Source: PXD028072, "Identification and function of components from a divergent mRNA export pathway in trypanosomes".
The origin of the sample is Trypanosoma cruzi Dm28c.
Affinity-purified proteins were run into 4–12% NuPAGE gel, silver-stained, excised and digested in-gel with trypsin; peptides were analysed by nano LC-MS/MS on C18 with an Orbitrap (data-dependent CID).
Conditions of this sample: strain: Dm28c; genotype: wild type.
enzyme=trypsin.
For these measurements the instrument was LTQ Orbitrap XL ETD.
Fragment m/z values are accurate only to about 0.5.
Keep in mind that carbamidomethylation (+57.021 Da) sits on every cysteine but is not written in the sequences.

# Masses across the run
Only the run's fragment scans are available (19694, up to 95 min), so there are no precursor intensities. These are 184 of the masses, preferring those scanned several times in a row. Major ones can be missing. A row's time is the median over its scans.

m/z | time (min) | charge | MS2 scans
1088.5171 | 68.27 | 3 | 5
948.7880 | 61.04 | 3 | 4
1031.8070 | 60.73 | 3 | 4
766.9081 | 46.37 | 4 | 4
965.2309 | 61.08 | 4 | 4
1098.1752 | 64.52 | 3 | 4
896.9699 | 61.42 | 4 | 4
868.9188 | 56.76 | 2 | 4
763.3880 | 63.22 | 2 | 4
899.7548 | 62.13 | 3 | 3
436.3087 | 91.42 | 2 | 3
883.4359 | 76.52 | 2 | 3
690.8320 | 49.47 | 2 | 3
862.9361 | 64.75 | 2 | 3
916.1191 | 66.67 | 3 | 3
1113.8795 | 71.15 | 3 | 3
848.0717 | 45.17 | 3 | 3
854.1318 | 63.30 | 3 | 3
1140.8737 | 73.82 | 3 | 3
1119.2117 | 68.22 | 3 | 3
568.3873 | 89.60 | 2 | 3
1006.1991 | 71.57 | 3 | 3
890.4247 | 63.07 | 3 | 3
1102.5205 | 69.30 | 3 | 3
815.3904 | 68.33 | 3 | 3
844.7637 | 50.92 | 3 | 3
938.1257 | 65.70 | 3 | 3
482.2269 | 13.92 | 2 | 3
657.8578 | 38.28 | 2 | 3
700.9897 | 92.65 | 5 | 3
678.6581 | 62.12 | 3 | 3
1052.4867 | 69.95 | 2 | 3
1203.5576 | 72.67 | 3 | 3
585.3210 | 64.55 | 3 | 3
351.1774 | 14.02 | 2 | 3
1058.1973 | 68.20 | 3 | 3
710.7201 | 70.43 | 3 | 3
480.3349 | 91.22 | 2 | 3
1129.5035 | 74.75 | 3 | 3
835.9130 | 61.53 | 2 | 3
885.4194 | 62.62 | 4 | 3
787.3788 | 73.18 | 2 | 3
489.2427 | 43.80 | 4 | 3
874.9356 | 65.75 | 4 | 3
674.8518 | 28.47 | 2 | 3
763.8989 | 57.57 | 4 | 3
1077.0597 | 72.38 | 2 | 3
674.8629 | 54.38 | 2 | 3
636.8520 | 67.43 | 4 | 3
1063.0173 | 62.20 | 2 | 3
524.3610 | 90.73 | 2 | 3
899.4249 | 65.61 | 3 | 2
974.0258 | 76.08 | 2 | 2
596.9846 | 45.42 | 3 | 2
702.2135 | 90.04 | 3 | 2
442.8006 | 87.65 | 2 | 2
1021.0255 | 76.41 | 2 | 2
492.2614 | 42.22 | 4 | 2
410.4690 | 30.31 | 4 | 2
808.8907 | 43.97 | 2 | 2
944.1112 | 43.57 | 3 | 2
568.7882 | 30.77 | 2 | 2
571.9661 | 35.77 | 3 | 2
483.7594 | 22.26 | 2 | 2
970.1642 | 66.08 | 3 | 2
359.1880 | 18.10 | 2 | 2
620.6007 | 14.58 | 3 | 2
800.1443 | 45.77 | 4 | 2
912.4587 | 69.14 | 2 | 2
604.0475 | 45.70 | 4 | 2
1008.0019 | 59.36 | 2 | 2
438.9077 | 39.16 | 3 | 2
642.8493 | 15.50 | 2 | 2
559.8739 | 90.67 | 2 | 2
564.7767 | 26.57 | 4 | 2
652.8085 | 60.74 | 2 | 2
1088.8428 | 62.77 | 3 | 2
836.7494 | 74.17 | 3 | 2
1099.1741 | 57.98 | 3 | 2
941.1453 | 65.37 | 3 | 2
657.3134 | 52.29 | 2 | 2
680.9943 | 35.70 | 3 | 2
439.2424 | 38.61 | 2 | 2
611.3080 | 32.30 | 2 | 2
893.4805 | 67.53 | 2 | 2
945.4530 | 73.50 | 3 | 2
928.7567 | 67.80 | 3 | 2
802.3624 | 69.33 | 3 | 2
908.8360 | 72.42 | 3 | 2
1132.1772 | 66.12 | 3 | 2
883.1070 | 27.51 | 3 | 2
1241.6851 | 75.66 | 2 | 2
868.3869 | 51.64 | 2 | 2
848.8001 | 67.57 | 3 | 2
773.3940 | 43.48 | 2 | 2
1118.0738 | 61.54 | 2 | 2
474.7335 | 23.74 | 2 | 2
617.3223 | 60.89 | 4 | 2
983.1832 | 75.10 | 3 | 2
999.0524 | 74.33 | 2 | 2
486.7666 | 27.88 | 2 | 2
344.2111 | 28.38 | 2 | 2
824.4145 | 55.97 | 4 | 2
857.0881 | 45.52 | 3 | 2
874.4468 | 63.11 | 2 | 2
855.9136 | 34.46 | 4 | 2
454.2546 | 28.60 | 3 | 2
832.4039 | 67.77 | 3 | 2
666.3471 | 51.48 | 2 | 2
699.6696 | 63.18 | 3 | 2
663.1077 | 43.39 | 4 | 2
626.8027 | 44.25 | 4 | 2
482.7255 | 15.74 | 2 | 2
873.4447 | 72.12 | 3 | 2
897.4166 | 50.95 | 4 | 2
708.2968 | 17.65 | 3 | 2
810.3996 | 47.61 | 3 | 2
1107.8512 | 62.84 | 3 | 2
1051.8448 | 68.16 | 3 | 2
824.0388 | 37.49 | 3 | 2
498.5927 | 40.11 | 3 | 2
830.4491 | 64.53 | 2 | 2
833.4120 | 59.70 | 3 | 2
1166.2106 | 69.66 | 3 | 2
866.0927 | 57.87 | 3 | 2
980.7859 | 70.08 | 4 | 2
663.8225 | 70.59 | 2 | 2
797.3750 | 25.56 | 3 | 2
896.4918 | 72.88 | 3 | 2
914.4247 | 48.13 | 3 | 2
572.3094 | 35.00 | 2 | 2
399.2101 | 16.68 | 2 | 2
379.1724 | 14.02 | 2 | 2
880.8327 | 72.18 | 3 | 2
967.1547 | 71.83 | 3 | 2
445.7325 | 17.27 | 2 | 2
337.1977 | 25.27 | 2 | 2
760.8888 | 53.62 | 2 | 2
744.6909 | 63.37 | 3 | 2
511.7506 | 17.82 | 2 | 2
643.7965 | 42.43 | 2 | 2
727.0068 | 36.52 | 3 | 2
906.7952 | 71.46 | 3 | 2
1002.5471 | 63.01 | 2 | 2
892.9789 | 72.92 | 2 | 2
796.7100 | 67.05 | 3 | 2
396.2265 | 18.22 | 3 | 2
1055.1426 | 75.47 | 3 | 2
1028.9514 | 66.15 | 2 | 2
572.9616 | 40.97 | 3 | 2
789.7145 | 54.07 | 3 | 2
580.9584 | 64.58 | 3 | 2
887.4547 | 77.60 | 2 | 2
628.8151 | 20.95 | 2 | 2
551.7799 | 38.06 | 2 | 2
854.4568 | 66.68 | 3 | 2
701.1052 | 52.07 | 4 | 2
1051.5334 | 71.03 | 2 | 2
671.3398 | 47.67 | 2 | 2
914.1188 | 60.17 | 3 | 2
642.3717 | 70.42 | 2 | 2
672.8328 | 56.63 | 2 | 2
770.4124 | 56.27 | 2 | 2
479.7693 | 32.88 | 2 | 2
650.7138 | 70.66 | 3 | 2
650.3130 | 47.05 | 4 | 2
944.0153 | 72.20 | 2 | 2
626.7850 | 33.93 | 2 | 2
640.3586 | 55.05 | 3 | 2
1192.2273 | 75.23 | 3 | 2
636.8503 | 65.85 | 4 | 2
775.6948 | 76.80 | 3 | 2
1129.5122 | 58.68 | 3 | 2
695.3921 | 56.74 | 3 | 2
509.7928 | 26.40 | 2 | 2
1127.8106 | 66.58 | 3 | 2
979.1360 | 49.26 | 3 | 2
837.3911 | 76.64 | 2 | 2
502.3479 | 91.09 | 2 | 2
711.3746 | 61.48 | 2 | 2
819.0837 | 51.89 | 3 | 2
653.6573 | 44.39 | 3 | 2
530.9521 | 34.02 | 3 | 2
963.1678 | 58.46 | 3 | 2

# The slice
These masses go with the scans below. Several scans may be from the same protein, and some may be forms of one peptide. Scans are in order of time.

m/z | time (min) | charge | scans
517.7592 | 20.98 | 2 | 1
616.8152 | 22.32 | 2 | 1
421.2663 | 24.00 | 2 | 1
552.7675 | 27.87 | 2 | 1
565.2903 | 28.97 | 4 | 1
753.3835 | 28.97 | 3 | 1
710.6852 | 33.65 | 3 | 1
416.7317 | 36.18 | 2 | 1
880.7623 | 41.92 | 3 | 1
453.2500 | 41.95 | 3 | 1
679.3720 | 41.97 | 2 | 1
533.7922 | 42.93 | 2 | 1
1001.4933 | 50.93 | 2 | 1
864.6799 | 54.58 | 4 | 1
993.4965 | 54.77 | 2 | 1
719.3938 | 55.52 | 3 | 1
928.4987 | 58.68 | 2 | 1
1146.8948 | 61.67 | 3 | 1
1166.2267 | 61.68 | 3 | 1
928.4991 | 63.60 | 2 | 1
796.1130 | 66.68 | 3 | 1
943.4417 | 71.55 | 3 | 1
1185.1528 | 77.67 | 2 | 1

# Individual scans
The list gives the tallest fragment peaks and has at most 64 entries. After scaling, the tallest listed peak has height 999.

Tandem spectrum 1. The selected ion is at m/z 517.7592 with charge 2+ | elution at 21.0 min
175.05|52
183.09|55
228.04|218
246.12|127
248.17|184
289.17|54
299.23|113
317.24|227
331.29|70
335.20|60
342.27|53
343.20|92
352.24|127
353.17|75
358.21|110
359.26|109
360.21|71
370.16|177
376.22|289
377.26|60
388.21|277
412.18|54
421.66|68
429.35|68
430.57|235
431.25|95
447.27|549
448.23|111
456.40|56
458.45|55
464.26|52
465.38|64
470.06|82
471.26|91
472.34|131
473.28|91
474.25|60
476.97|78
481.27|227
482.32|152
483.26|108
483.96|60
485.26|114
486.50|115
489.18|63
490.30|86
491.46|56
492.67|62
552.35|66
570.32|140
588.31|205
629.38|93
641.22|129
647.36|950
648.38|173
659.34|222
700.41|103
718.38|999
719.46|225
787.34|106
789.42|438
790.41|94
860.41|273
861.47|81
Matches:
* SSAAAEAAQTK - 0.99
From: a variant or close relative of dihydrolipoyllysine-residue acetyltransferase (TCDM_04768, V5BFP9)
Assigned peaks: 248.17 = y2; 376.22 = y3; 447.27 = y4; 647.36 = y6; 718.38 = y7; 789.42 = y8; 860.41 = y9; 175.05 = b2; 246.12 = b3; 317.24 = b4; 388.21 = b5; 588.31 = b7; 659.34 = b8; 787.34 = b9; 358.21 = y3-H2O; 429.35 = y4-H2O; 629.38 = y6-H2O; 700.41 = y7-H2O; 228.04 = b3-H2O; 299.23 = b4-H2O; 370.16 = b5-H2O; 570.32 = b7-H2O; 641.22 = b8-H2O; 289.17 = a4; 377.26 = y3 isotope; 448.23 = y4 isotope; 648.38 = y6 isotope; 719.46 = y7 isotope; 790.41 = y8 isotope; 861.47 = y9 isotope

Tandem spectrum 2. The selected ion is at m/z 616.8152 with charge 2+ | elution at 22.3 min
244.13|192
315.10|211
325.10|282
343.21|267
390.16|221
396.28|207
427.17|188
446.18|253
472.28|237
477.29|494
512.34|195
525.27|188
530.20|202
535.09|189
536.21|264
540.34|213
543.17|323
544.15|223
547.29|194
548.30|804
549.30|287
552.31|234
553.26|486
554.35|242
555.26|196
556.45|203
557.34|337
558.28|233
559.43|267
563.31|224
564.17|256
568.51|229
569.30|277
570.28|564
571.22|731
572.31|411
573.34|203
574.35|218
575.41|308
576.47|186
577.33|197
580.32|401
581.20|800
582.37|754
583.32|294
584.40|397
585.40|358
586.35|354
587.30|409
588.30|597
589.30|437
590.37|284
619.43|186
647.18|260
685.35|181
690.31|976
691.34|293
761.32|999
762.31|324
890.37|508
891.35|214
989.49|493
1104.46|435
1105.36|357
Matches:
* KDVEAAAASGSAR - 0.99
From: dihydrolipoyllysine-residue acetyltransferase (TCDM_04768, V5BFP9)
Assigned peaks: 390.16 = y4; 477.29 = y5; 548.30 = y6; 690.31 = y8; 761.32 = y9; 890.37 = y10; 989.49 = y11; 1104.46 = y12; 553.26 = y12 2+; 244.13 = b2; 343.21 = b3; 472.28 = b4; 543.17 = b5; 685.35 = b7; 325.10 = b3-H2O; 525.27 = b5-H2O; 315.10 = a3 or y3-H2O; 549.30 = y6 isotope; 691.34 = y8 isotope; 762.31 = y9 isotope; 891.35 = y10 isotope; 1105.36 = y12 isotope

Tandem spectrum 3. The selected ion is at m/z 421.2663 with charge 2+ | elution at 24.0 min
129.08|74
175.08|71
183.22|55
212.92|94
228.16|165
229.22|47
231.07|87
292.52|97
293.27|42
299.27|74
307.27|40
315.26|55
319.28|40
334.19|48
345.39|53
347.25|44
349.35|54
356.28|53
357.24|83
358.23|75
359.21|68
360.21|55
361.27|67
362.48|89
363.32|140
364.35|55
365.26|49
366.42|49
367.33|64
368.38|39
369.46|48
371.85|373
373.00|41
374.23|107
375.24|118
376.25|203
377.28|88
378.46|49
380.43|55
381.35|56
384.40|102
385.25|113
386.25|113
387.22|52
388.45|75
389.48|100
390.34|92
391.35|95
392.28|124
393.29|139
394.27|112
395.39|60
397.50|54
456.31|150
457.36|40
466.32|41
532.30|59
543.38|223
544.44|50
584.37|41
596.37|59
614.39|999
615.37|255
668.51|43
Matches:
* VKASPLAR - 0.99
From: dihydrolipoyllysine-residue acetyltransferase (TCDM_04768, V5BFP9)
Assigned peaks: 175.08 = y1; 359.21 = y3; 456.31 = y4; 543.38 = y5; 614.39 = y6; 371.85 = y7 2+; 228.16 = b2; 299.27 = b3; 386.25 = b4; 466.32 = b5-NH3; 457.36 = y4 isotope; 544.44 = y5 isotope; 615.37 = y6 isotope

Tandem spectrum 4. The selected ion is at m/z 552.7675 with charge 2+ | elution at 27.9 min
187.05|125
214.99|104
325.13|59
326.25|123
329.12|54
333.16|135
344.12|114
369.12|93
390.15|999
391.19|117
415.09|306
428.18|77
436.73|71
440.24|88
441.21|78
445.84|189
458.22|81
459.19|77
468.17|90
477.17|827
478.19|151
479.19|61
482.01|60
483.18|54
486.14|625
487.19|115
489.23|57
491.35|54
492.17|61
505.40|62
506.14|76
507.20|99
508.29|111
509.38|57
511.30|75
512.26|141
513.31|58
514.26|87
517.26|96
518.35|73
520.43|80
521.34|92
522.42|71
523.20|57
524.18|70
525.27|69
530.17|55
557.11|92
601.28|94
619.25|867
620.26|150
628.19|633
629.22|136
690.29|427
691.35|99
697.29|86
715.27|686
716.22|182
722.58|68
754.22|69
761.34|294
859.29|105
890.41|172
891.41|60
Against scan 2, the neutral mass is about 128.10 Da lighter. The peaks in common include that scan's y4, y5, y8, y9 and y10. Moved by the same mass: that scan's b3 to 214.99 (b2 here), b4 to 344.12 (b3 here), b5 to 415.09 (b4 here), b7 to 557.11 (b6 here).
Matches:
* DVEAAAASGSAR - 0.99
From: dihydrolipoyllysine-residue acetyltransferase (TCDM_04768, V5BFP9)
Assigned peaks: 333.16 = y3; 390.15 = y4; 477.17 = y5; 619.25 = y7; 690.29 = y8; 761.34 = y9; 890.41 = y10; 445.84 = y10 2+; 214.99 = b2; 344.12 = b3; 415.09 = b4; 486.14 = b5; 557.11 = b6; 628.19 = b7; 715.27 = b8; 859.29 = b10; 530.17 = y6-H2O; 601.28 = y7-H2O; 468.17 = b5-H2O; 697.29 = b8-H2O; 754.22 = b9-H2O; 187.05 = a2; 458.22 = a5; 391.19 = y4 isotope; 478.19 = y5 isotope; 487.19 = b5 isotope; 620.26 = y7 isotope; 629.22 = b7 isotope; 691.35 = y8 isotope; 716.22 = b8 isotope; 891.41 = y10 isotope

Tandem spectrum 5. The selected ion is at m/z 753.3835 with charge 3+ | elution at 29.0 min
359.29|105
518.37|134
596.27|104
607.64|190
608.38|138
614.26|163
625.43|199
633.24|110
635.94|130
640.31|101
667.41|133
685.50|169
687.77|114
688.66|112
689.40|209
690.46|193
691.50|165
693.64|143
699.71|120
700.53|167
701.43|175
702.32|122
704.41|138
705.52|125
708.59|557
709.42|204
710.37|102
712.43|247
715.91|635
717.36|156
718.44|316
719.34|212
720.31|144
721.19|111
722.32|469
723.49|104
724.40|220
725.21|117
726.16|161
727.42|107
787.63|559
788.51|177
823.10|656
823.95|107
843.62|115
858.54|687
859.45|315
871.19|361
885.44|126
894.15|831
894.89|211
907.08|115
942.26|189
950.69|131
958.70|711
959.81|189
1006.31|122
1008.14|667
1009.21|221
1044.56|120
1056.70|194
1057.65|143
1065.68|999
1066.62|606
Matches:
* KDVEAAAASGSARPSAAAEAAQTK - 0.99
From: dihydrolipoyllysine-residue acetyltransferase (TCDM_04768, V5BFP9)
Assigned peaks: 518.37 = y5; 718.44 = y7; 1044.56 = y11; 708.59 = y15 2+; 787.63 = y17 2+; 823.10 = y18 2+; 858.54 = y19 2+; 894.15 = y20 2+; 958.70 = y21 2+; 1008.14 = y22 2+; 1065.68 = y23 2+; 614.26 = b6; 685.50 = b7; 871.19 = b19 2+; 942.26 = b21 2+; 1006.31 = b22 2+; 667.41 = b7-H2O; 596.27 = b6-H2O or y20 3+; 1056.70 = b23 2+ or y23-H2O 2+

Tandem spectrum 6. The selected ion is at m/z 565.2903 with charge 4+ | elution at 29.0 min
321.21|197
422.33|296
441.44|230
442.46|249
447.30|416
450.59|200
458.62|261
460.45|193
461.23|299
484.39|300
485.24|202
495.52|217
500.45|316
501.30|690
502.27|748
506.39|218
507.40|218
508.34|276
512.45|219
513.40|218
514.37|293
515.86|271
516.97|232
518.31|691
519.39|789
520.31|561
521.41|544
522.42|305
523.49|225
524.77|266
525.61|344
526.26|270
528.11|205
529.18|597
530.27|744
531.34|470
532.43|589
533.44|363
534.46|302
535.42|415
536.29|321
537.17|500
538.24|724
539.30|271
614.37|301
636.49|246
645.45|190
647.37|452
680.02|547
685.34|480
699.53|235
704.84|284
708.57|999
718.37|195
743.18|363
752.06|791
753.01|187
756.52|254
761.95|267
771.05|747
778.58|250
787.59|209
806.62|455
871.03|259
Same neutral mass as scan 5, in a different charge state and at about the same time. Recurring here: that scan's b6, b7, b19 2+, y5, y7, y15 2+ and y17 2+.
Matches:
* KDVEAAAASGSARPSAAAEAAQTK - 0.99
From: dihydrolipoyllysine-residue acetyltransferase (TCDM_04768, V5BFP9)
Assigned peaks: 447.30 = y4; 518.31 = y5; 647.37 = y6; 718.37 = y7; 636.49 = y13 2+; 680.02 = y14 2+; 708.57 = y15 2+; 752.06 = y16 2+; 787.59 = y17 2+; 525.61 = y17 3+; 614.37 = b6; 685.34 = b7; 756.52 = b8; 422.33 = b9 2+; 771.05 = b17 2+; 806.62 = b18 2+; 871.03 = b19 2+; 526.26 = b5-NH3

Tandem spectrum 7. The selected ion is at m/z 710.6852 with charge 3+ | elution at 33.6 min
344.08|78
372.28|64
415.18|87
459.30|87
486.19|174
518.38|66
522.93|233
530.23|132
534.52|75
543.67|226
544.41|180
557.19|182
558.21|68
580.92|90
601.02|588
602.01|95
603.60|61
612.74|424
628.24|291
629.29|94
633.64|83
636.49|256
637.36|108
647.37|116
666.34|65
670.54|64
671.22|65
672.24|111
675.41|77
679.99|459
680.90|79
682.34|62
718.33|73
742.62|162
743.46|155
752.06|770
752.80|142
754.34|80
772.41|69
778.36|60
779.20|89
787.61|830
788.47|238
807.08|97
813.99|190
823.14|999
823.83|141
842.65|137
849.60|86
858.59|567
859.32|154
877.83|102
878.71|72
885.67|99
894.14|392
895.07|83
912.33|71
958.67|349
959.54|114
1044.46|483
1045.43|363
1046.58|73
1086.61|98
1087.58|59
Relative to scan 5, the neutral mass is about 128.09 Da lighter. Shared peaks include that scan's y5, y7, y11, y17 2+, y18 2+, y19 2+, y20 2+ and y21 2+. Moved by the same mass, divided by the ion's charge: that scan's b6 to 486.19 (b5 here), b7 to 557.19 (b6 here), b19 2+ to 807.08 (b18 2+ here), b21 2+ to 877.83 (b20 2+ here).
Matches:
* DVEAAAASGSARPSAAAEAAQTK - 0.99
From: dihydrolipoyllysine-residue acetyltransferase (TCDM_04768, V5BFP9)
Assigned peaks: 518.38 = y5; 647.37 = y6; 718.33 = y7; 1044.46 = y11; 522.93 = y11 2+; 601.02 = y12 2+; 636.49 = y13 2+; 679.99 = y14 2+; 752.06 = y16 2+; 787.61 = y17 2+; 823.14 = y18 2+; 858.59 = y19 2+; 894.14 = y20 2+; 958.67 = y21 2+; 344.08 = b3; 415.18 = b4; 486.19 = b5; 557.19 = b6; 628.24 = b7; 859.32 = b10; 1086.61 = b12; 543.67 = b12 2+; 807.08 = b18 2+; 842.65 = b19 2+; 877.83 = b20 2+; 778.36 = y17-H2O 2+; 813.99 = y18-H2O 2+; 754.34 = b9-H2O; 912.33 = b11-H2O; 558.21 = b6 isotope; 1045.43 = y11 isotope; 1087.58 = b12 isotope

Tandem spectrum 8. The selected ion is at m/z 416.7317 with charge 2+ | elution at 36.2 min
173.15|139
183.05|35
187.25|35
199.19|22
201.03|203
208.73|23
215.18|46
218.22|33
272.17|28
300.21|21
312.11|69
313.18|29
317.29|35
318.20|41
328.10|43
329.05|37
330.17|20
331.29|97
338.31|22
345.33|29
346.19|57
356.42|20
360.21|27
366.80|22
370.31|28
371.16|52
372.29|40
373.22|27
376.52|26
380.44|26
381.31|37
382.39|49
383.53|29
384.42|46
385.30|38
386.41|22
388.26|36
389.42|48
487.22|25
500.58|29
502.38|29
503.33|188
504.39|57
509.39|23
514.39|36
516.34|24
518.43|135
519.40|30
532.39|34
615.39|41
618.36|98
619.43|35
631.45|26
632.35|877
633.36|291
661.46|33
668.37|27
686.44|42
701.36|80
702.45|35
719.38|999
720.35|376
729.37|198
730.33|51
Matches:
* ISEWVAK - 0.99
From: dihydrolipoyllysine-residue acetyltransferase (TCDM_04768, V5BFP9)
Assigned peaks: 218.22 = y2; 317.29 = y3; 503.33 = y4; 632.35 = y5; 719.38 = y6; 201.03 = b2; 516.34 = b4; 686.44 = b6; 300.21 = y3-NH3; 701.36 = y6-H2O; 183.05 = b2-H2O; 312.11 = b3-H2O; 668.37 = b6-H2O; 173.15 = a2; 504.39 = y4 isotope; 633.36 = y5 isotope; 720.35 = y6 isotope

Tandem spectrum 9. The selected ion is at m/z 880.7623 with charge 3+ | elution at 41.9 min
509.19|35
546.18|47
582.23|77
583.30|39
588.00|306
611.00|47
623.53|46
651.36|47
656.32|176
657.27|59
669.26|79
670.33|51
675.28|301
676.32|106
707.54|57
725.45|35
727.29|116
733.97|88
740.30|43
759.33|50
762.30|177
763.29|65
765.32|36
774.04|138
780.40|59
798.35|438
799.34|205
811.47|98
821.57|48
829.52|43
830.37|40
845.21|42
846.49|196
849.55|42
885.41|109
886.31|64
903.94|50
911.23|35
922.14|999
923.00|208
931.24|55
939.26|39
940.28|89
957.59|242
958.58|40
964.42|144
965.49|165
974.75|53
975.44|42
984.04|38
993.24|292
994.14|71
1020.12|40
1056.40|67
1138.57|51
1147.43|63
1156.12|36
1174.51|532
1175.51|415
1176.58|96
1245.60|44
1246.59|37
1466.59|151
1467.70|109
Matches:
* AEEPSAAAASPSTGPAAPITTSPSTSGAR - 0.90
From: dihydrolipoyllysine-residue acetyltransferase (TCDM_04768, V5BFP9)
Assigned peaks: 675.28 = y7; 762.30 = y8; 964.42 = y10; 1174.51 = y12; 588.00 = y12 2+; 1245.60 = y13; 707.54 = y15 2+; 922.14 = y20 2+; 957.59 = y21 2+; 993.24 = y22 2+; 1156.12 = y26 2+; 656.32 = b7; 727.29 = b8; 798.35 = b9; 885.41 = b10; 1466.59 = b17; 733.97 = b17 2+; 940.28 = b21 2+; 780.40 = b9-H2O; 676.32 = y7 isotope; 763.29 = y8 isotope; 799.34 = b9 isotope; 886.31 = b10 isotope; 1175.51 = y12 isotope; 1246.59 = y13 isotope; 1467.70 = b17 isotope

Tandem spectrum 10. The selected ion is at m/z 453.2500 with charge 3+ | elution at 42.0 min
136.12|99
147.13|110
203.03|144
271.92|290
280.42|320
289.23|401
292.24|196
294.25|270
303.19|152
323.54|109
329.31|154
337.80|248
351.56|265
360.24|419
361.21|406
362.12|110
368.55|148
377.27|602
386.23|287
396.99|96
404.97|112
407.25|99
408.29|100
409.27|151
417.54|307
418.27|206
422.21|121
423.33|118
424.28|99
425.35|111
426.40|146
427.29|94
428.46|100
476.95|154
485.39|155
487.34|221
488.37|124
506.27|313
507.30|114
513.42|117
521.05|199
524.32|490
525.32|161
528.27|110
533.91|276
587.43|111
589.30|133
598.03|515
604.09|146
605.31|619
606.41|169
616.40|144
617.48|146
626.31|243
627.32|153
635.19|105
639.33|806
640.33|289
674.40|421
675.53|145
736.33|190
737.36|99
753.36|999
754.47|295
Matches:
* YKITVNDYTIK - 0.99
From: dihydrolipoyllysine-residue acetyltransferase (TCDM_04768, V5BFP9)
Assigned peaks: 147.13 = y1; 361.21 = y3; 524.32 = y4; 639.33 = y5; 753.36 = y6; 533.91 = y9 2+; 598.03 = y10 2+; 506.27 = b4; 605.31 = b5; 303.19 = b5 2+; 360.24 = b6 2+; 417.54 = b7 2+; 377.27 = a3 or y6 2+; 362.12 = y3 isotope; 525.32 = y4 isotope; 640.33 = y5 isotope; 754.47 = y6 isotope

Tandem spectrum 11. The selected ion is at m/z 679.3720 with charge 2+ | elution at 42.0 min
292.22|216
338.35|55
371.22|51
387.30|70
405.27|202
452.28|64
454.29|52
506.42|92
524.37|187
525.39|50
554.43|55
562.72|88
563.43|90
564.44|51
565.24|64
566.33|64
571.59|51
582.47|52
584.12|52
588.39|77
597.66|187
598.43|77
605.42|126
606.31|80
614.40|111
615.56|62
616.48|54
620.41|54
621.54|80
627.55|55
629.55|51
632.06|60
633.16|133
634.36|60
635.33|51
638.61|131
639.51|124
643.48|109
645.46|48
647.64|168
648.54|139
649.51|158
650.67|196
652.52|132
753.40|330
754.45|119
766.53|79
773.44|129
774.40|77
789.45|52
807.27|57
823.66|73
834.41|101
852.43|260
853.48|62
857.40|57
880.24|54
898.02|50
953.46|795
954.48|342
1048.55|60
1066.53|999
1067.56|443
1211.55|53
Same neutral mass as scan 10, at another charge and at about the same time. Shared peaks include that scan's b4, b5, y4 and y6.
Matches:
* YKITVNDYTIK - 0.99
From: dihydrolipoyllysine-residue acetyltransferase (TCDM_04768, V5BFP9)
Assigned peaks: 524.37 = y4; 753.40 = y6; 852.43 = y7; 953.46 = y8; 1066.53 = y9; 292.22 = b2; 405.27 = b3; 506.42 = b4; 605.42 = b5; 834.41 = b7; 1211.55 = b10; 1048.55 = y9-H2O; 387.30 = b3-H2O; 588.39 = b5-NH3; 525.39 = y4 isotope; 754.45 = y6 isotope; 853.48 = y7 isotope; 954.48 = y8 isotope; 1067.56 = y9 isotope

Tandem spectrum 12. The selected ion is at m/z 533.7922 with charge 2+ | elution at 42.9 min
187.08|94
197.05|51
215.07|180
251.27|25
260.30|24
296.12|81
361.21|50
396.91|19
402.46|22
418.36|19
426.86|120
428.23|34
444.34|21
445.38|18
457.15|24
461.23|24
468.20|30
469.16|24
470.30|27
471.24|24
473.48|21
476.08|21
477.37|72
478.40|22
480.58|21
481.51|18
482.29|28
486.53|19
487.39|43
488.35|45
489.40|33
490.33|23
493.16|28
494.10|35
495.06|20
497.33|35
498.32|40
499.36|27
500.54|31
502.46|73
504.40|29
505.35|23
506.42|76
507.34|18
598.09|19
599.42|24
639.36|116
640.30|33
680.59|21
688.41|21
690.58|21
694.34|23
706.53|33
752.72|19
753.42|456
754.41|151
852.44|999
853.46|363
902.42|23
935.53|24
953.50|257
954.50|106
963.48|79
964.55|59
Relative to scan 10, the neutral mass is about 291.16 Da lighter. The peaks in common include scan 10's y3, y5 and y6. Moved by the same mass: scan 10's b4 to 215.07 (b2 here).
Matches:
* ITVNDYTIK - 0.99
From: dihydrolipoyllysine-residue acetyltransferase (TCDM_04768, V5BFP9)
Assigned peaks: 260.30 = y2; 361.21 = y3; 639.36 = y5; 753.42 = y6; 852.44 = y7; 426.86 = y7 2+; 953.50 = y8; 215.07 = b2; 428.23 = b4; 935.53 = y8-H2O; 197.05 = b2-H2O; 296.12 = b3-H2O; 688.41 = b6-H2O; 902.42 = b8-H2O; 187.08 = a2; 640.30 = y5 isotope; 754.41 = y6 isotope; 853.46 = y7 isotope; 954.50 = y8 isotope

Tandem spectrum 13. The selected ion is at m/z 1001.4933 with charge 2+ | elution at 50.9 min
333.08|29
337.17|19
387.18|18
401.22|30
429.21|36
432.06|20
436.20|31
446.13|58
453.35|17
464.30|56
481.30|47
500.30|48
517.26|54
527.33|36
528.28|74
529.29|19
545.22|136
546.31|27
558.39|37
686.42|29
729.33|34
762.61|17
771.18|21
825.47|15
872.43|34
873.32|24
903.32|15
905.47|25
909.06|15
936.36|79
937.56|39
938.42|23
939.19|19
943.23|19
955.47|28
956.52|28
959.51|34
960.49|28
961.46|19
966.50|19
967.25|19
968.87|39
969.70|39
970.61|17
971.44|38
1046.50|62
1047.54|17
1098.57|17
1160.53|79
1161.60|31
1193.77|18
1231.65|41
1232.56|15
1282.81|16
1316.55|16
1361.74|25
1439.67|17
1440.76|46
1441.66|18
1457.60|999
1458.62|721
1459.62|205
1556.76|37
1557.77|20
Matches:
* ANM(ox)LVPEANSSWQGNVIR - 0.99
From: dihydrolipoyllysine-residue acetyltransferase (TCDM_04768, V5BFP9)
Assigned peaks: 558.39 = y5; 686.42 = y6; 872.43 = y7; 959.51 = y8; 1046.50 = y9; 1160.53 = y10; 1231.65 = y11; 1457.60 = y13; 729.33 = y13 2+; 1556.76 = y14; 333.08 = b3; 446.13 = b4; 545.22 = b5; 1316.55 = b12; 1439.67 = y13-H2O; 429.21 = b4-NH3; 527.33 = b5-H2O; 528.28 = b5-NH3; 517.26 = a5; 529.29 = b5-NH3 isotope; 546.31 = b5 isotope; 873.32 = y7 isotope; 1047.54 = y9 isotope; 1161.60 = y10 isotope; 1232.56 = y11 isotope; 1458.62 = y13 isotope; 1557.77 = y14 isotope

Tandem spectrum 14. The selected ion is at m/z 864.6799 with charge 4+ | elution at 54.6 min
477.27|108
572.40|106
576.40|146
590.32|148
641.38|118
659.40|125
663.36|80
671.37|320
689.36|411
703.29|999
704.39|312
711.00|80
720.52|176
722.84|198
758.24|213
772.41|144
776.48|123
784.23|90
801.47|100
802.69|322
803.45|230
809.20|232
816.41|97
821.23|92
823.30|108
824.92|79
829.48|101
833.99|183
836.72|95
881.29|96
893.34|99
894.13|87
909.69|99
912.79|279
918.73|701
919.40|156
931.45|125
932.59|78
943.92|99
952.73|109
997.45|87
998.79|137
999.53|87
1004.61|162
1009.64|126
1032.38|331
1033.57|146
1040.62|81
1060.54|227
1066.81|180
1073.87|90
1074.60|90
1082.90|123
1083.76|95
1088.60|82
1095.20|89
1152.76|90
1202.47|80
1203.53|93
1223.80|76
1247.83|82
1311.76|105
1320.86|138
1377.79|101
Matches:
* QMPAPDVATVAAASKPTPAVNENYTDIPVSNMR - 0.90
From: dihydrolipoyllysine-residue acetyltransferase (TCDM_04768, V5BFP9)
Assigned peaks: 703.29 = y6; 816.41 = y7; 931.45 = y8; 1032.38 = y9; 952.73 = b20 2+; 1320.86 = b26 2+; 893.34 = b9-H2O; 1311.76 = b26-H2O 2+; 1009.64 = y18 2+ or b21 2+; 1073.87 = y19 2+ or b22 2+; 1152.76 = y21 2+ or b12; 704.39 = y6 isotope; 932.59 = y8 isotope; 1033.57 = y9 isotope

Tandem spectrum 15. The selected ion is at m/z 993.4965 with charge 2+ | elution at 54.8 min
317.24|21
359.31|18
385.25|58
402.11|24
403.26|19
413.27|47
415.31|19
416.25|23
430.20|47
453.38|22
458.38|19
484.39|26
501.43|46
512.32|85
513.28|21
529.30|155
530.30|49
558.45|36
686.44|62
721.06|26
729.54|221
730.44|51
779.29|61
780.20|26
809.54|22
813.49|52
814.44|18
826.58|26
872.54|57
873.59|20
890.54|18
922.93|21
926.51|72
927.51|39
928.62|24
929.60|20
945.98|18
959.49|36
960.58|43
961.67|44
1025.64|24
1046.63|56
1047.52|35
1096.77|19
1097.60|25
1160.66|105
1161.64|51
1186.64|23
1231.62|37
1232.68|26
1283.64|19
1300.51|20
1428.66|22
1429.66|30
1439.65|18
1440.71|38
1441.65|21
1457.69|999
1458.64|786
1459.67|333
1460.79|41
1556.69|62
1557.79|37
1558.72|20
Compared with scan 13, this peptide measures about 15.99 Da lighter. The peaks in common include that scan's y7, y8, y9, y10, y11, y13, y13 2+ and y14. Moved by the same mass: scan 13's b3 to 317.24, b4 to 430.20, b5 to 529.30, b12 to 1300.51.
Matches:
* ANMLVPEANSSWQGNVIR - 0.99
From: dihydrolipoyllysine-residue acetyltransferase (TCDM_04768, V5BFP9)
Assigned peaks: 558.45 = y5; 686.44 = y6; 872.54 = y7; 959.49 = y8; 1046.63 = y9; 1160.66 = y10; 1231.62 = y11; 1457.69 = y13; 729.54 = y13 2+; 1556.69 = y14; 317.24 = b3; 430.20 = b4; 529.30 = b5; 1300.51 = b12; 1428.66 = b13; 484.39 = y4-NH3; 1440.71 = y13-NH3; 413.27 = b4-NH3; 512.32 = b5-NH3; 809.54 = b8-NH3; 1097.60 = b11-NH3; 1283.64 = b12-NH3; 402.11 = a4; 513.28 = b5-NH3 isotope; 530.30 = b5 isotope; 873.59 = y7 isotope; 1047.52 = y9 isotope; 1161.64 = y10 isotope; 1232.68 = y11 isotope; 1441.65 = y13-NH3 isotope; 1458.64 = y13 isotope; 1557.79 = y14 isotope

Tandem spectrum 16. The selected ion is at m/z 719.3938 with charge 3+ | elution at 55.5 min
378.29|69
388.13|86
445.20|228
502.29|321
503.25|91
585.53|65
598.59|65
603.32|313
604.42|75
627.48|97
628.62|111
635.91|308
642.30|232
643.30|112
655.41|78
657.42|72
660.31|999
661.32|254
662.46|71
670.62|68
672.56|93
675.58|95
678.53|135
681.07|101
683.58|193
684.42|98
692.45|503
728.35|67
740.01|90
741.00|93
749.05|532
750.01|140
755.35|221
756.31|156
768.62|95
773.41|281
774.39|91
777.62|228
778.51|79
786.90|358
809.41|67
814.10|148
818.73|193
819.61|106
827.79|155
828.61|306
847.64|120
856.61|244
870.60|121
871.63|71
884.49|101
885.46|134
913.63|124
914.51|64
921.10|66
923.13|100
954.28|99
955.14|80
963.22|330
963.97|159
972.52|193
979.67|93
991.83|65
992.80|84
Matches:
* KTAQELNVSLEGIIGTGGGVGR - 0.99
From: dihydrolipoyllysine-residue acetyltransferase (TCDM_04768, V5BFP9)
Assigned peaks: 388.13 = y4; 445.20 = y5; 502.29 = y6; 603.32 = y7; 660.31 = y8; 773.41 = y9; 963.97 = y20 2+; 884.49 = b8; 635.91 = b12 2+; 692.45 = b13 2+; 749.05 = b14 2+; 777.62 = b15 2+; 856.61 = b17 2+; 885.46 = b18 2+; 913.63 = b19 2+; 963.22 = b20 2+; 642.30 = y8-H2O; 740.01 = b14-H2O 2+; 847.64 = b17-H2O 2+; 503.25 = y6 isotope; 604.42 = y7 isotope; 661.32 = y8 isotope; 774.39 = y9 isotope

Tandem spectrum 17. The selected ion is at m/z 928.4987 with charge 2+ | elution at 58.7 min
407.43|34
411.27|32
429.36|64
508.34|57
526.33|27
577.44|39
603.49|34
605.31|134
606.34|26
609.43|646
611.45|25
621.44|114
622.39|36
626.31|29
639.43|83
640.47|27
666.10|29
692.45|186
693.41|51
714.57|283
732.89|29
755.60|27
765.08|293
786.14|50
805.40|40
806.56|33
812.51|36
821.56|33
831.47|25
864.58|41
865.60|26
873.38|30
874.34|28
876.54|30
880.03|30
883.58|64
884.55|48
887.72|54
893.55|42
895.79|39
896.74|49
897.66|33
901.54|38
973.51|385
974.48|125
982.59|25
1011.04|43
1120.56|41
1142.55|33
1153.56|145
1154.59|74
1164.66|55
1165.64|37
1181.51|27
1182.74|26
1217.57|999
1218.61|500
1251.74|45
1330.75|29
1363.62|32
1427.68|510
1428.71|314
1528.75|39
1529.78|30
Matches:
* LTITPIPM(ox)PALSPTMEK - 0.99
From: dihydrolipoyllysine-residue acetyltransferase (TCDM_04768, V5BFP9)
Assigned peaks: 605.31 = y5; 692.45 = y6; 805.40 = y7; 876.54 = y8; 973.51 = y9; 1120.56 = y10; 1217.57 = y11; 609.43 = y11 2+; 1427.68 = y13; 714.57 = y13 2+; 1528.75 = y14; 765.08 = y14 2+; 821.56 = y15 2+; 429.36 = b4; 526.33 = b5; 639.43 = b6; 883.58 = b8; 1164.66 = b11; 1251.74 = b12; 411.27 = b4-H2O; 621.44 = b6-H2O; 611.45 = a6; 606.34 = y5 isotope; 640.47 = b6 isotope; 693.41 = y6 isotope; 974.48 = y9 isotope; 1165.64 = b11 isotope; 1218.61 = y11 isotope; 1428.71 = y13 isotope; 1529.78 = y14 isotope

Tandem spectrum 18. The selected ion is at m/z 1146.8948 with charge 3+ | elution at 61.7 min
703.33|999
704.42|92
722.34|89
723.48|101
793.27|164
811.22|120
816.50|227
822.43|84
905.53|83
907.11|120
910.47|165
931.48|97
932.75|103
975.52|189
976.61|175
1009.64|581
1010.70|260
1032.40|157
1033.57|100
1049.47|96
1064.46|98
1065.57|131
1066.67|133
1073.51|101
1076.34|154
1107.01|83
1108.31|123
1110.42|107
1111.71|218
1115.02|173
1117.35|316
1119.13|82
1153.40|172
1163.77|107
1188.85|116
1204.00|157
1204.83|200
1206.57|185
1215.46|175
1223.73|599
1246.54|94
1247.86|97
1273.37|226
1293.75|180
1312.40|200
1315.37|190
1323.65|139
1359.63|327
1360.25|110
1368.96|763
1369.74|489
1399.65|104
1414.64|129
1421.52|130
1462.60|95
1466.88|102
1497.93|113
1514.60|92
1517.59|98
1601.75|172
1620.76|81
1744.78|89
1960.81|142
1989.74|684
Relative to scan 14, the neutral mass is about 17.03 Da lighter. Shared peaks include that scan's y6, y7, y8 and y9. Moved by the same mass, divided by the ion's charge: that scan's b26 2+ to 1312.40.
Matches:
* (pyro)-QMPAPDVATVAAASKPTPAVNENYTDIPVSNMR - 0.99
From: dihydrolipoyllysine-residue acetyltransferase (TCDM_04768, V5BFP9)
Assigned peaks: 703.33 = y6; 816.50 = y7; 931.48 = y8; 1032.40 = y9; 910.47 = y16 2+; 1009.64 = y18 2+; 1073.51 = y19 2+; 1117.35 = y20 2+; 1223.73 = y23 2+; 1273.37 = y24 2+; 1323.65 = y25 2+; 1514.60 = y29 2+; 722.34 = b7; 793.27 = b8; 1064.46 = b11; 1206.57 = b13; 1293.75 = b14; 1065.57 = b22 2+; 1204.00 = b24 2+; 1312.40 = b26 2+; 1368.96 = b27 2+; 1466.88 = b29 2+; 975.52 = b10-H2O; 1601.75 = b17-H2O; 1359.63 = y26 2+ or b27-H2O 2+; 1421.52 = b15 or y12-NH3; 704.42 = y6 isotope; 1033.57 = y9 isotope

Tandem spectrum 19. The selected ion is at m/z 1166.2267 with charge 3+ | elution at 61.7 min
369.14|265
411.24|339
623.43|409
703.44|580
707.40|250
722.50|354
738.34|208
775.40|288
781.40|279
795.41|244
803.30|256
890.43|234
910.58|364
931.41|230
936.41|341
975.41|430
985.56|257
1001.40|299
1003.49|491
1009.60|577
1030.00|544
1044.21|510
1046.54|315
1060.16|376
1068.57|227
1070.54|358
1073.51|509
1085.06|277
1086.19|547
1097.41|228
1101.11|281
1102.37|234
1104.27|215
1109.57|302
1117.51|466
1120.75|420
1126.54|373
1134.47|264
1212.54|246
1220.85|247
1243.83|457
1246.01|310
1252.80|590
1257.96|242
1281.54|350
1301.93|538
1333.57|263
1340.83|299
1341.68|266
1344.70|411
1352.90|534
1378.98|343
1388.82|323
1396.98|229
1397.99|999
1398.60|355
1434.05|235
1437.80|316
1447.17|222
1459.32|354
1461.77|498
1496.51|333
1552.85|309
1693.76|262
Matches:
* (pyro)-QMPAPDVATVAAESKPTPAVNENYTDIPVSNMR - 0.99
From: a variant or close relative of dihydrolipoyllysine-residue acetyltransferase (TCDM_04768, V5BFP9)
Assigned peaks: 703.44 = y6; 931.41 = y8; 1552.85 = y13; 910.58 = y16 2+; 1009.60 = y18 2+; 1073.51 = y19 2+; 1117.51 = y20 2+; 1252.80 = y23 2+; 1352.90 = y25 2+; 1437.80 = y27 2+; 1693.76 = y32 2+; 411.24 = b4; 623.43 = b6; 722.50 = b7; 1397.99 = b27 2+; 775.40 = b8-H2O; 1030.00 = b21 2+ or y29 3+

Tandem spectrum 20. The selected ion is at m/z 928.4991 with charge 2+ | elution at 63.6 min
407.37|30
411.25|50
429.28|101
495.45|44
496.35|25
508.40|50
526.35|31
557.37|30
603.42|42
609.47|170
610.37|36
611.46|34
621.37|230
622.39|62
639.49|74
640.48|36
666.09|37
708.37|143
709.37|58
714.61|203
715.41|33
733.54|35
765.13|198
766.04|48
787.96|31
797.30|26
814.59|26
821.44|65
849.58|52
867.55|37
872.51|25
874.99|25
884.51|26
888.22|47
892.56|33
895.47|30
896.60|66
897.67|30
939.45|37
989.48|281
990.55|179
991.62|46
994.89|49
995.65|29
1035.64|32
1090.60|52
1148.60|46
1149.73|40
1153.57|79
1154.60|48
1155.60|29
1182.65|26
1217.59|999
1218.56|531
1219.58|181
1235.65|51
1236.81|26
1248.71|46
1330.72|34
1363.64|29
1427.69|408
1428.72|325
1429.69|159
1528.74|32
Same precursor as scan 17, but 5 min later. A modification may sit on another residue here, which would move the fragments between the two sites. Recurring here: scan 17's b5, b6, y11, y11 2+, y13, y13 2+, y14 and y14 2+.
Matches:
* LTITPIPMPALSPTM(ox)EK - 0.99
From: dihydrolipoyllysine-residue acetyltransferase (TCDM_04768, V5BFP9)
Assigned peaks: 708.37 = y6; 821.44 = y7; 892.56 = y8; 989.48 = y9; 495.45 = y9 2+; 1217.59 = y11; 609.47 = y11 2+; 1330.72 = y12; 1427.69 = y13; 714.61 = y13 2+; 1528.74 = y14; 765.13 = y14 2+; 429.28 = b4; 526.35 = b5; 639.49 = b6; 867.55 = b8; 1035.64 = b10; 1148.60 = b11; 1235.65 = b12; 411.25 = b4-H2O; 508.40 = b5-H2O; 849.58 = b8-H2O; 621.37 = b6-H2O or y5; 640.48 = b6 isotope; 709.37 = y6 isotope; 990.55 = y9 isotope; 1149.73 = b11 isotope; 1218.56 = y11 isotope; 1236.81 = b12 isotope; 1428.72 = y13 isotope

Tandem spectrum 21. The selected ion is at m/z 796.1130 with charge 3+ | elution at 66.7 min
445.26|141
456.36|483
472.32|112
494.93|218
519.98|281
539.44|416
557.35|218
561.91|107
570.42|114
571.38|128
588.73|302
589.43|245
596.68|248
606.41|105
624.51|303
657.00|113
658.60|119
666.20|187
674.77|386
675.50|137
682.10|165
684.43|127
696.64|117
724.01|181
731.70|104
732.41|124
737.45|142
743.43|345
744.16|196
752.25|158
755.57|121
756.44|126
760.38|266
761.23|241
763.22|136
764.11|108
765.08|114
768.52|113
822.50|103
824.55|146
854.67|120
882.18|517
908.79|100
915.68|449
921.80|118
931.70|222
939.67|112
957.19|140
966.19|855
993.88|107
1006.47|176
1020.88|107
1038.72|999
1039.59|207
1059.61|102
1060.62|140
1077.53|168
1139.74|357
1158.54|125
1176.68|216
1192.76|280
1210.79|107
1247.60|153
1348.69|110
Matches:
* QYNTVDVSVAVATPTGLITPIVK - 0.90
From: dihydrolipoyllysine-residue acetyltransferase (TCDM_04768, V5BFP9)
Assigned peaks: 456.36 = y4; 557.35 = y5; 1038.72 = y10; 519.98 = y10 2+; 1139.74 = y11; 570.42 = y11 2+; 1210.79 = y12; 1006.47 = b9; 1077.53 = b10; 1176.68 = b11; 588.73 = b11 2+; 1247.60 = b12; 624.51 = b12 2+; 1348.69 = b13; 674.77 = b13 2+; 915.68 = b18 2+; 966.19 = b19 2+; 882.18 = y18-H2O 2+; 765.08 = b15-H2O 2+; 957.19 = b19-H2O 2+; 539.44 = y5-H2O or b10 2+; 1039.59 = y10 isotope

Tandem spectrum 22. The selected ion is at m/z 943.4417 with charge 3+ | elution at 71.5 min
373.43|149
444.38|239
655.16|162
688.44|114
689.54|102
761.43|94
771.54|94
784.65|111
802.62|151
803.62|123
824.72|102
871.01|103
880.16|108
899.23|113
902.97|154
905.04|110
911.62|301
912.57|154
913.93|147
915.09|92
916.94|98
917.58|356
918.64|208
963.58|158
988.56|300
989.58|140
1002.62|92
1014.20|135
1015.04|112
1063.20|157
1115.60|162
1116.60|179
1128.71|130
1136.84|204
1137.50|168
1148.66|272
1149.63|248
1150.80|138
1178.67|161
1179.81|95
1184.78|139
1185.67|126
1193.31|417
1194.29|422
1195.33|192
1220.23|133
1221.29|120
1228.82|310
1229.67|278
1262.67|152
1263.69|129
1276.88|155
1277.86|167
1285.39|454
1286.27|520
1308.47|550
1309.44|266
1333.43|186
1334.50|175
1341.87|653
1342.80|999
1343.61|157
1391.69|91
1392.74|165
Matches:
* NVDIPHYYLFEECCADNMLALIK - 0.99
From: dihydrolipoyllysine-residue acetyltransferase (TCDM_04768, V5BFP9)
Assigned peaks: 373.43 = y3; 444.38 = y4; 688.44 = y6; 802.62 = y7; 917.58 = y8; 988.56 = y9; 1148.66 = y10; 655.16 = y11 2+; 913.93 = y15 2+; 1194.29 = y19 2+; 1308.47 = y21 2+; 1002.62 = b8; 1115.60 = b9; 1262.67 = b10; 1391.69 = b11; 1014.20 = b16 2+; 1193.31 = b19 2+; 1228.82 = b20 2+; 1285.39 = b21 2+; 1341.87 = b22 2+; 1136.84 = b18 2+ or y18-H2O 2+; 918.64 = y8 isotope; 989.58 = y9 isotope; 1149.63 = y10 isotope; 1263.69 = b10 isotope

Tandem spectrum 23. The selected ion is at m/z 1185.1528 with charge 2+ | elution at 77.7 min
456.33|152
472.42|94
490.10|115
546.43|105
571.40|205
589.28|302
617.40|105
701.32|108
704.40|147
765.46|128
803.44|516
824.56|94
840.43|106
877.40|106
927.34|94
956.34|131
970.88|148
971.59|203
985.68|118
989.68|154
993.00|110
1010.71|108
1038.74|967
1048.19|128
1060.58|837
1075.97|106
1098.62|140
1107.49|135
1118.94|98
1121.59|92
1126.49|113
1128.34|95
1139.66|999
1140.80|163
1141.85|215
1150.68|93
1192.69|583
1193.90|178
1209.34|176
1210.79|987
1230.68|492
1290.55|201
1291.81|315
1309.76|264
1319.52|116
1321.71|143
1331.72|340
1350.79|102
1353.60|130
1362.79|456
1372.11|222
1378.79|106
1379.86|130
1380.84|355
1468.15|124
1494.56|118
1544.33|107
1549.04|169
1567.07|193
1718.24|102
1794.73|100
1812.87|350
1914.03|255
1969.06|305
Compared with scan 21, this peptide measures about 17.03 Da lighter. Recurring here: scan 21's y4, y10, y11 and y12. Shifted by that mass: that scan's b10 to 1060.58, b12 to 1230.68, b13 to 1331.72.
Matches:
* (pyro)-QYNTVDVSVAVATPTGLITPIVK - 0.99
From: dihydrolipoyllysine-residue acetyltransferase (TCDM_04768, V5BFP9)
Assigned peaks: 456.33 = y4; 1038.74 = y10; 1139.66 = y11; 1210.79 = y12; 1309.76 = y13; 1380.84 = y14; 1567.07 = y16; 1048.19 = y21 2+; 490.10 = b4; 589.28 = b5; 704.40 = b6; 803.44 = b7; 1060.58 = b10; 1230.68 = b12; 1331.72 = b13; 1812.87 = b18; 1914.03 = b19; 1549.04 = y16-H2O; 824.56 = y17-H2O 2+; 571.40 = b5-H2O; 971.59 = b9-H2O; 1140.80 = y11 isotope

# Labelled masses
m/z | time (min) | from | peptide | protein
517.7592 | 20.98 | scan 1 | SSAAAEAAQTK | a variant or close relative of dihydrolipoyllysine-residue acetyltransferase (V5BFP9)
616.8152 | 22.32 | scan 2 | KDVEAAAASGSAR | dihydrolipoyllysine-residue acetyltransferase (V5BFP9)
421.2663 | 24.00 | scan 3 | VKASPLAR | dihydrolipoyllysine-residue acetyltransferase (V5BFP9)
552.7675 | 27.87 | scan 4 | DVEAAAASGSAR | dihydrolipoyllysine-residue acetyltransferase (V5BFP9)
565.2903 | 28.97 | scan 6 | KDVEAAAASGSARPSAAAEAAQTK | dihydrolipoyllysine-residue acetyltransferase (V5BFP9)
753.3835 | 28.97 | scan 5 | KDVEAAAASGSARPSAAAEAAQTK | dihydrolipoyllysine-residue acetyltransferase (V5BFP9)
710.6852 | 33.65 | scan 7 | DVEAAAASGSARPSAAAEAAQTK | dihydrolipoyllysine-residue acetyltransferase (V5BFP9)
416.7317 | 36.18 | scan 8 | ISEWVAK | dihydrolipoyllysine-residue acetyltransferase (V5BFP9)
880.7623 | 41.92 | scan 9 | AEEPSAAAASPSTGPAAPITTSPSTSGAR | dihydrolipoyllysine-residue acetyltransferase (V5BFP9)
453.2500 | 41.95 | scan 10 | YKITVNDYTIK | dihydrolipoyllysine-residue acetyltransferase (V5BFP9)
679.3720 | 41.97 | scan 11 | YKITVNDYTIK | dihydrolipoyllysine-residue acetyltransferase (V5BFP9)
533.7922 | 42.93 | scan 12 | ITVNDYTIK | dihydrolipoyllysine-residue acetyltransferase (V5BFP9)
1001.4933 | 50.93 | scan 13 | ANM(ox)LVPEANSSWQGNVIR | dihydrolipoyllysine-residue acetyltransferase (V5BFP9)
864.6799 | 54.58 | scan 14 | QMPAPDVATVAAASKPTPAVNENYTDIPVSNMR | dihydrolipoyllysine-residue acetyltransferase (V5BFP9)
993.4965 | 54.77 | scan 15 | ANMLVPEANSSWQGNVIR | dihydrolipoyllysine-residue acetyltransferase (V5BFP9)
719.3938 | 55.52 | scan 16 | KTAQELNVSLEGIIGTGGGVGR | dihydrolipoyllysine-residue acetyltransferase (V5BFP9)
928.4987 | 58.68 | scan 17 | LTITPIPM(ox)PALSPTMEK | dihydrolipoyllysine-residue acetyltransferase (V5BFP9)
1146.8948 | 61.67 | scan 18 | (pyro)-QMPAPDVATVAAASKPTPAVNENYTDIPVSNMR | dihydrolipoyllysine-residue acetyltransferase (V5BFP9)
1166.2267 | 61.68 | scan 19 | (pyro)-QMPAPDVATVAAESKPTPAVNENYTDIPVSNMR | a variant or close relative of dihydrolipoyllysine-residue acetyltransferase (V5BFP9)
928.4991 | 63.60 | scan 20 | LTITPIPMPALSPTM(ox)EK | dihydrolipoyllysine-residue acetyltransferase (V5BFP9)
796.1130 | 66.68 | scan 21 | QYNTVDVSVAVATPTGLITPIVK | dihydrolipoyllysine-residue acetyltransferase (V5BFP9)
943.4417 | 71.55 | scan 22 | NVDIPHYYLFEECCADNMLALIK | dihydrolipoyllysine-residue acetyltransferase (V5BFP9)
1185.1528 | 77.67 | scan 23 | (pyro)-QYNTVDVSVAVATPTGLITPIVK | dihydrolipoyllysine-residue acetyltransferase (V5BFP9)

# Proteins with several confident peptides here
- Scans 1, 2, 3, 4, 5, 6, 7, 8, 9, 10, 11, 12, 13, 14, 15, 16, 17, 18, 19, 20, 21, 22 and 23: 17 peptides of dihydrolipoyllysine-residue acetyltransferase (TCDM_04768, V5BFP9) or of its close relatives.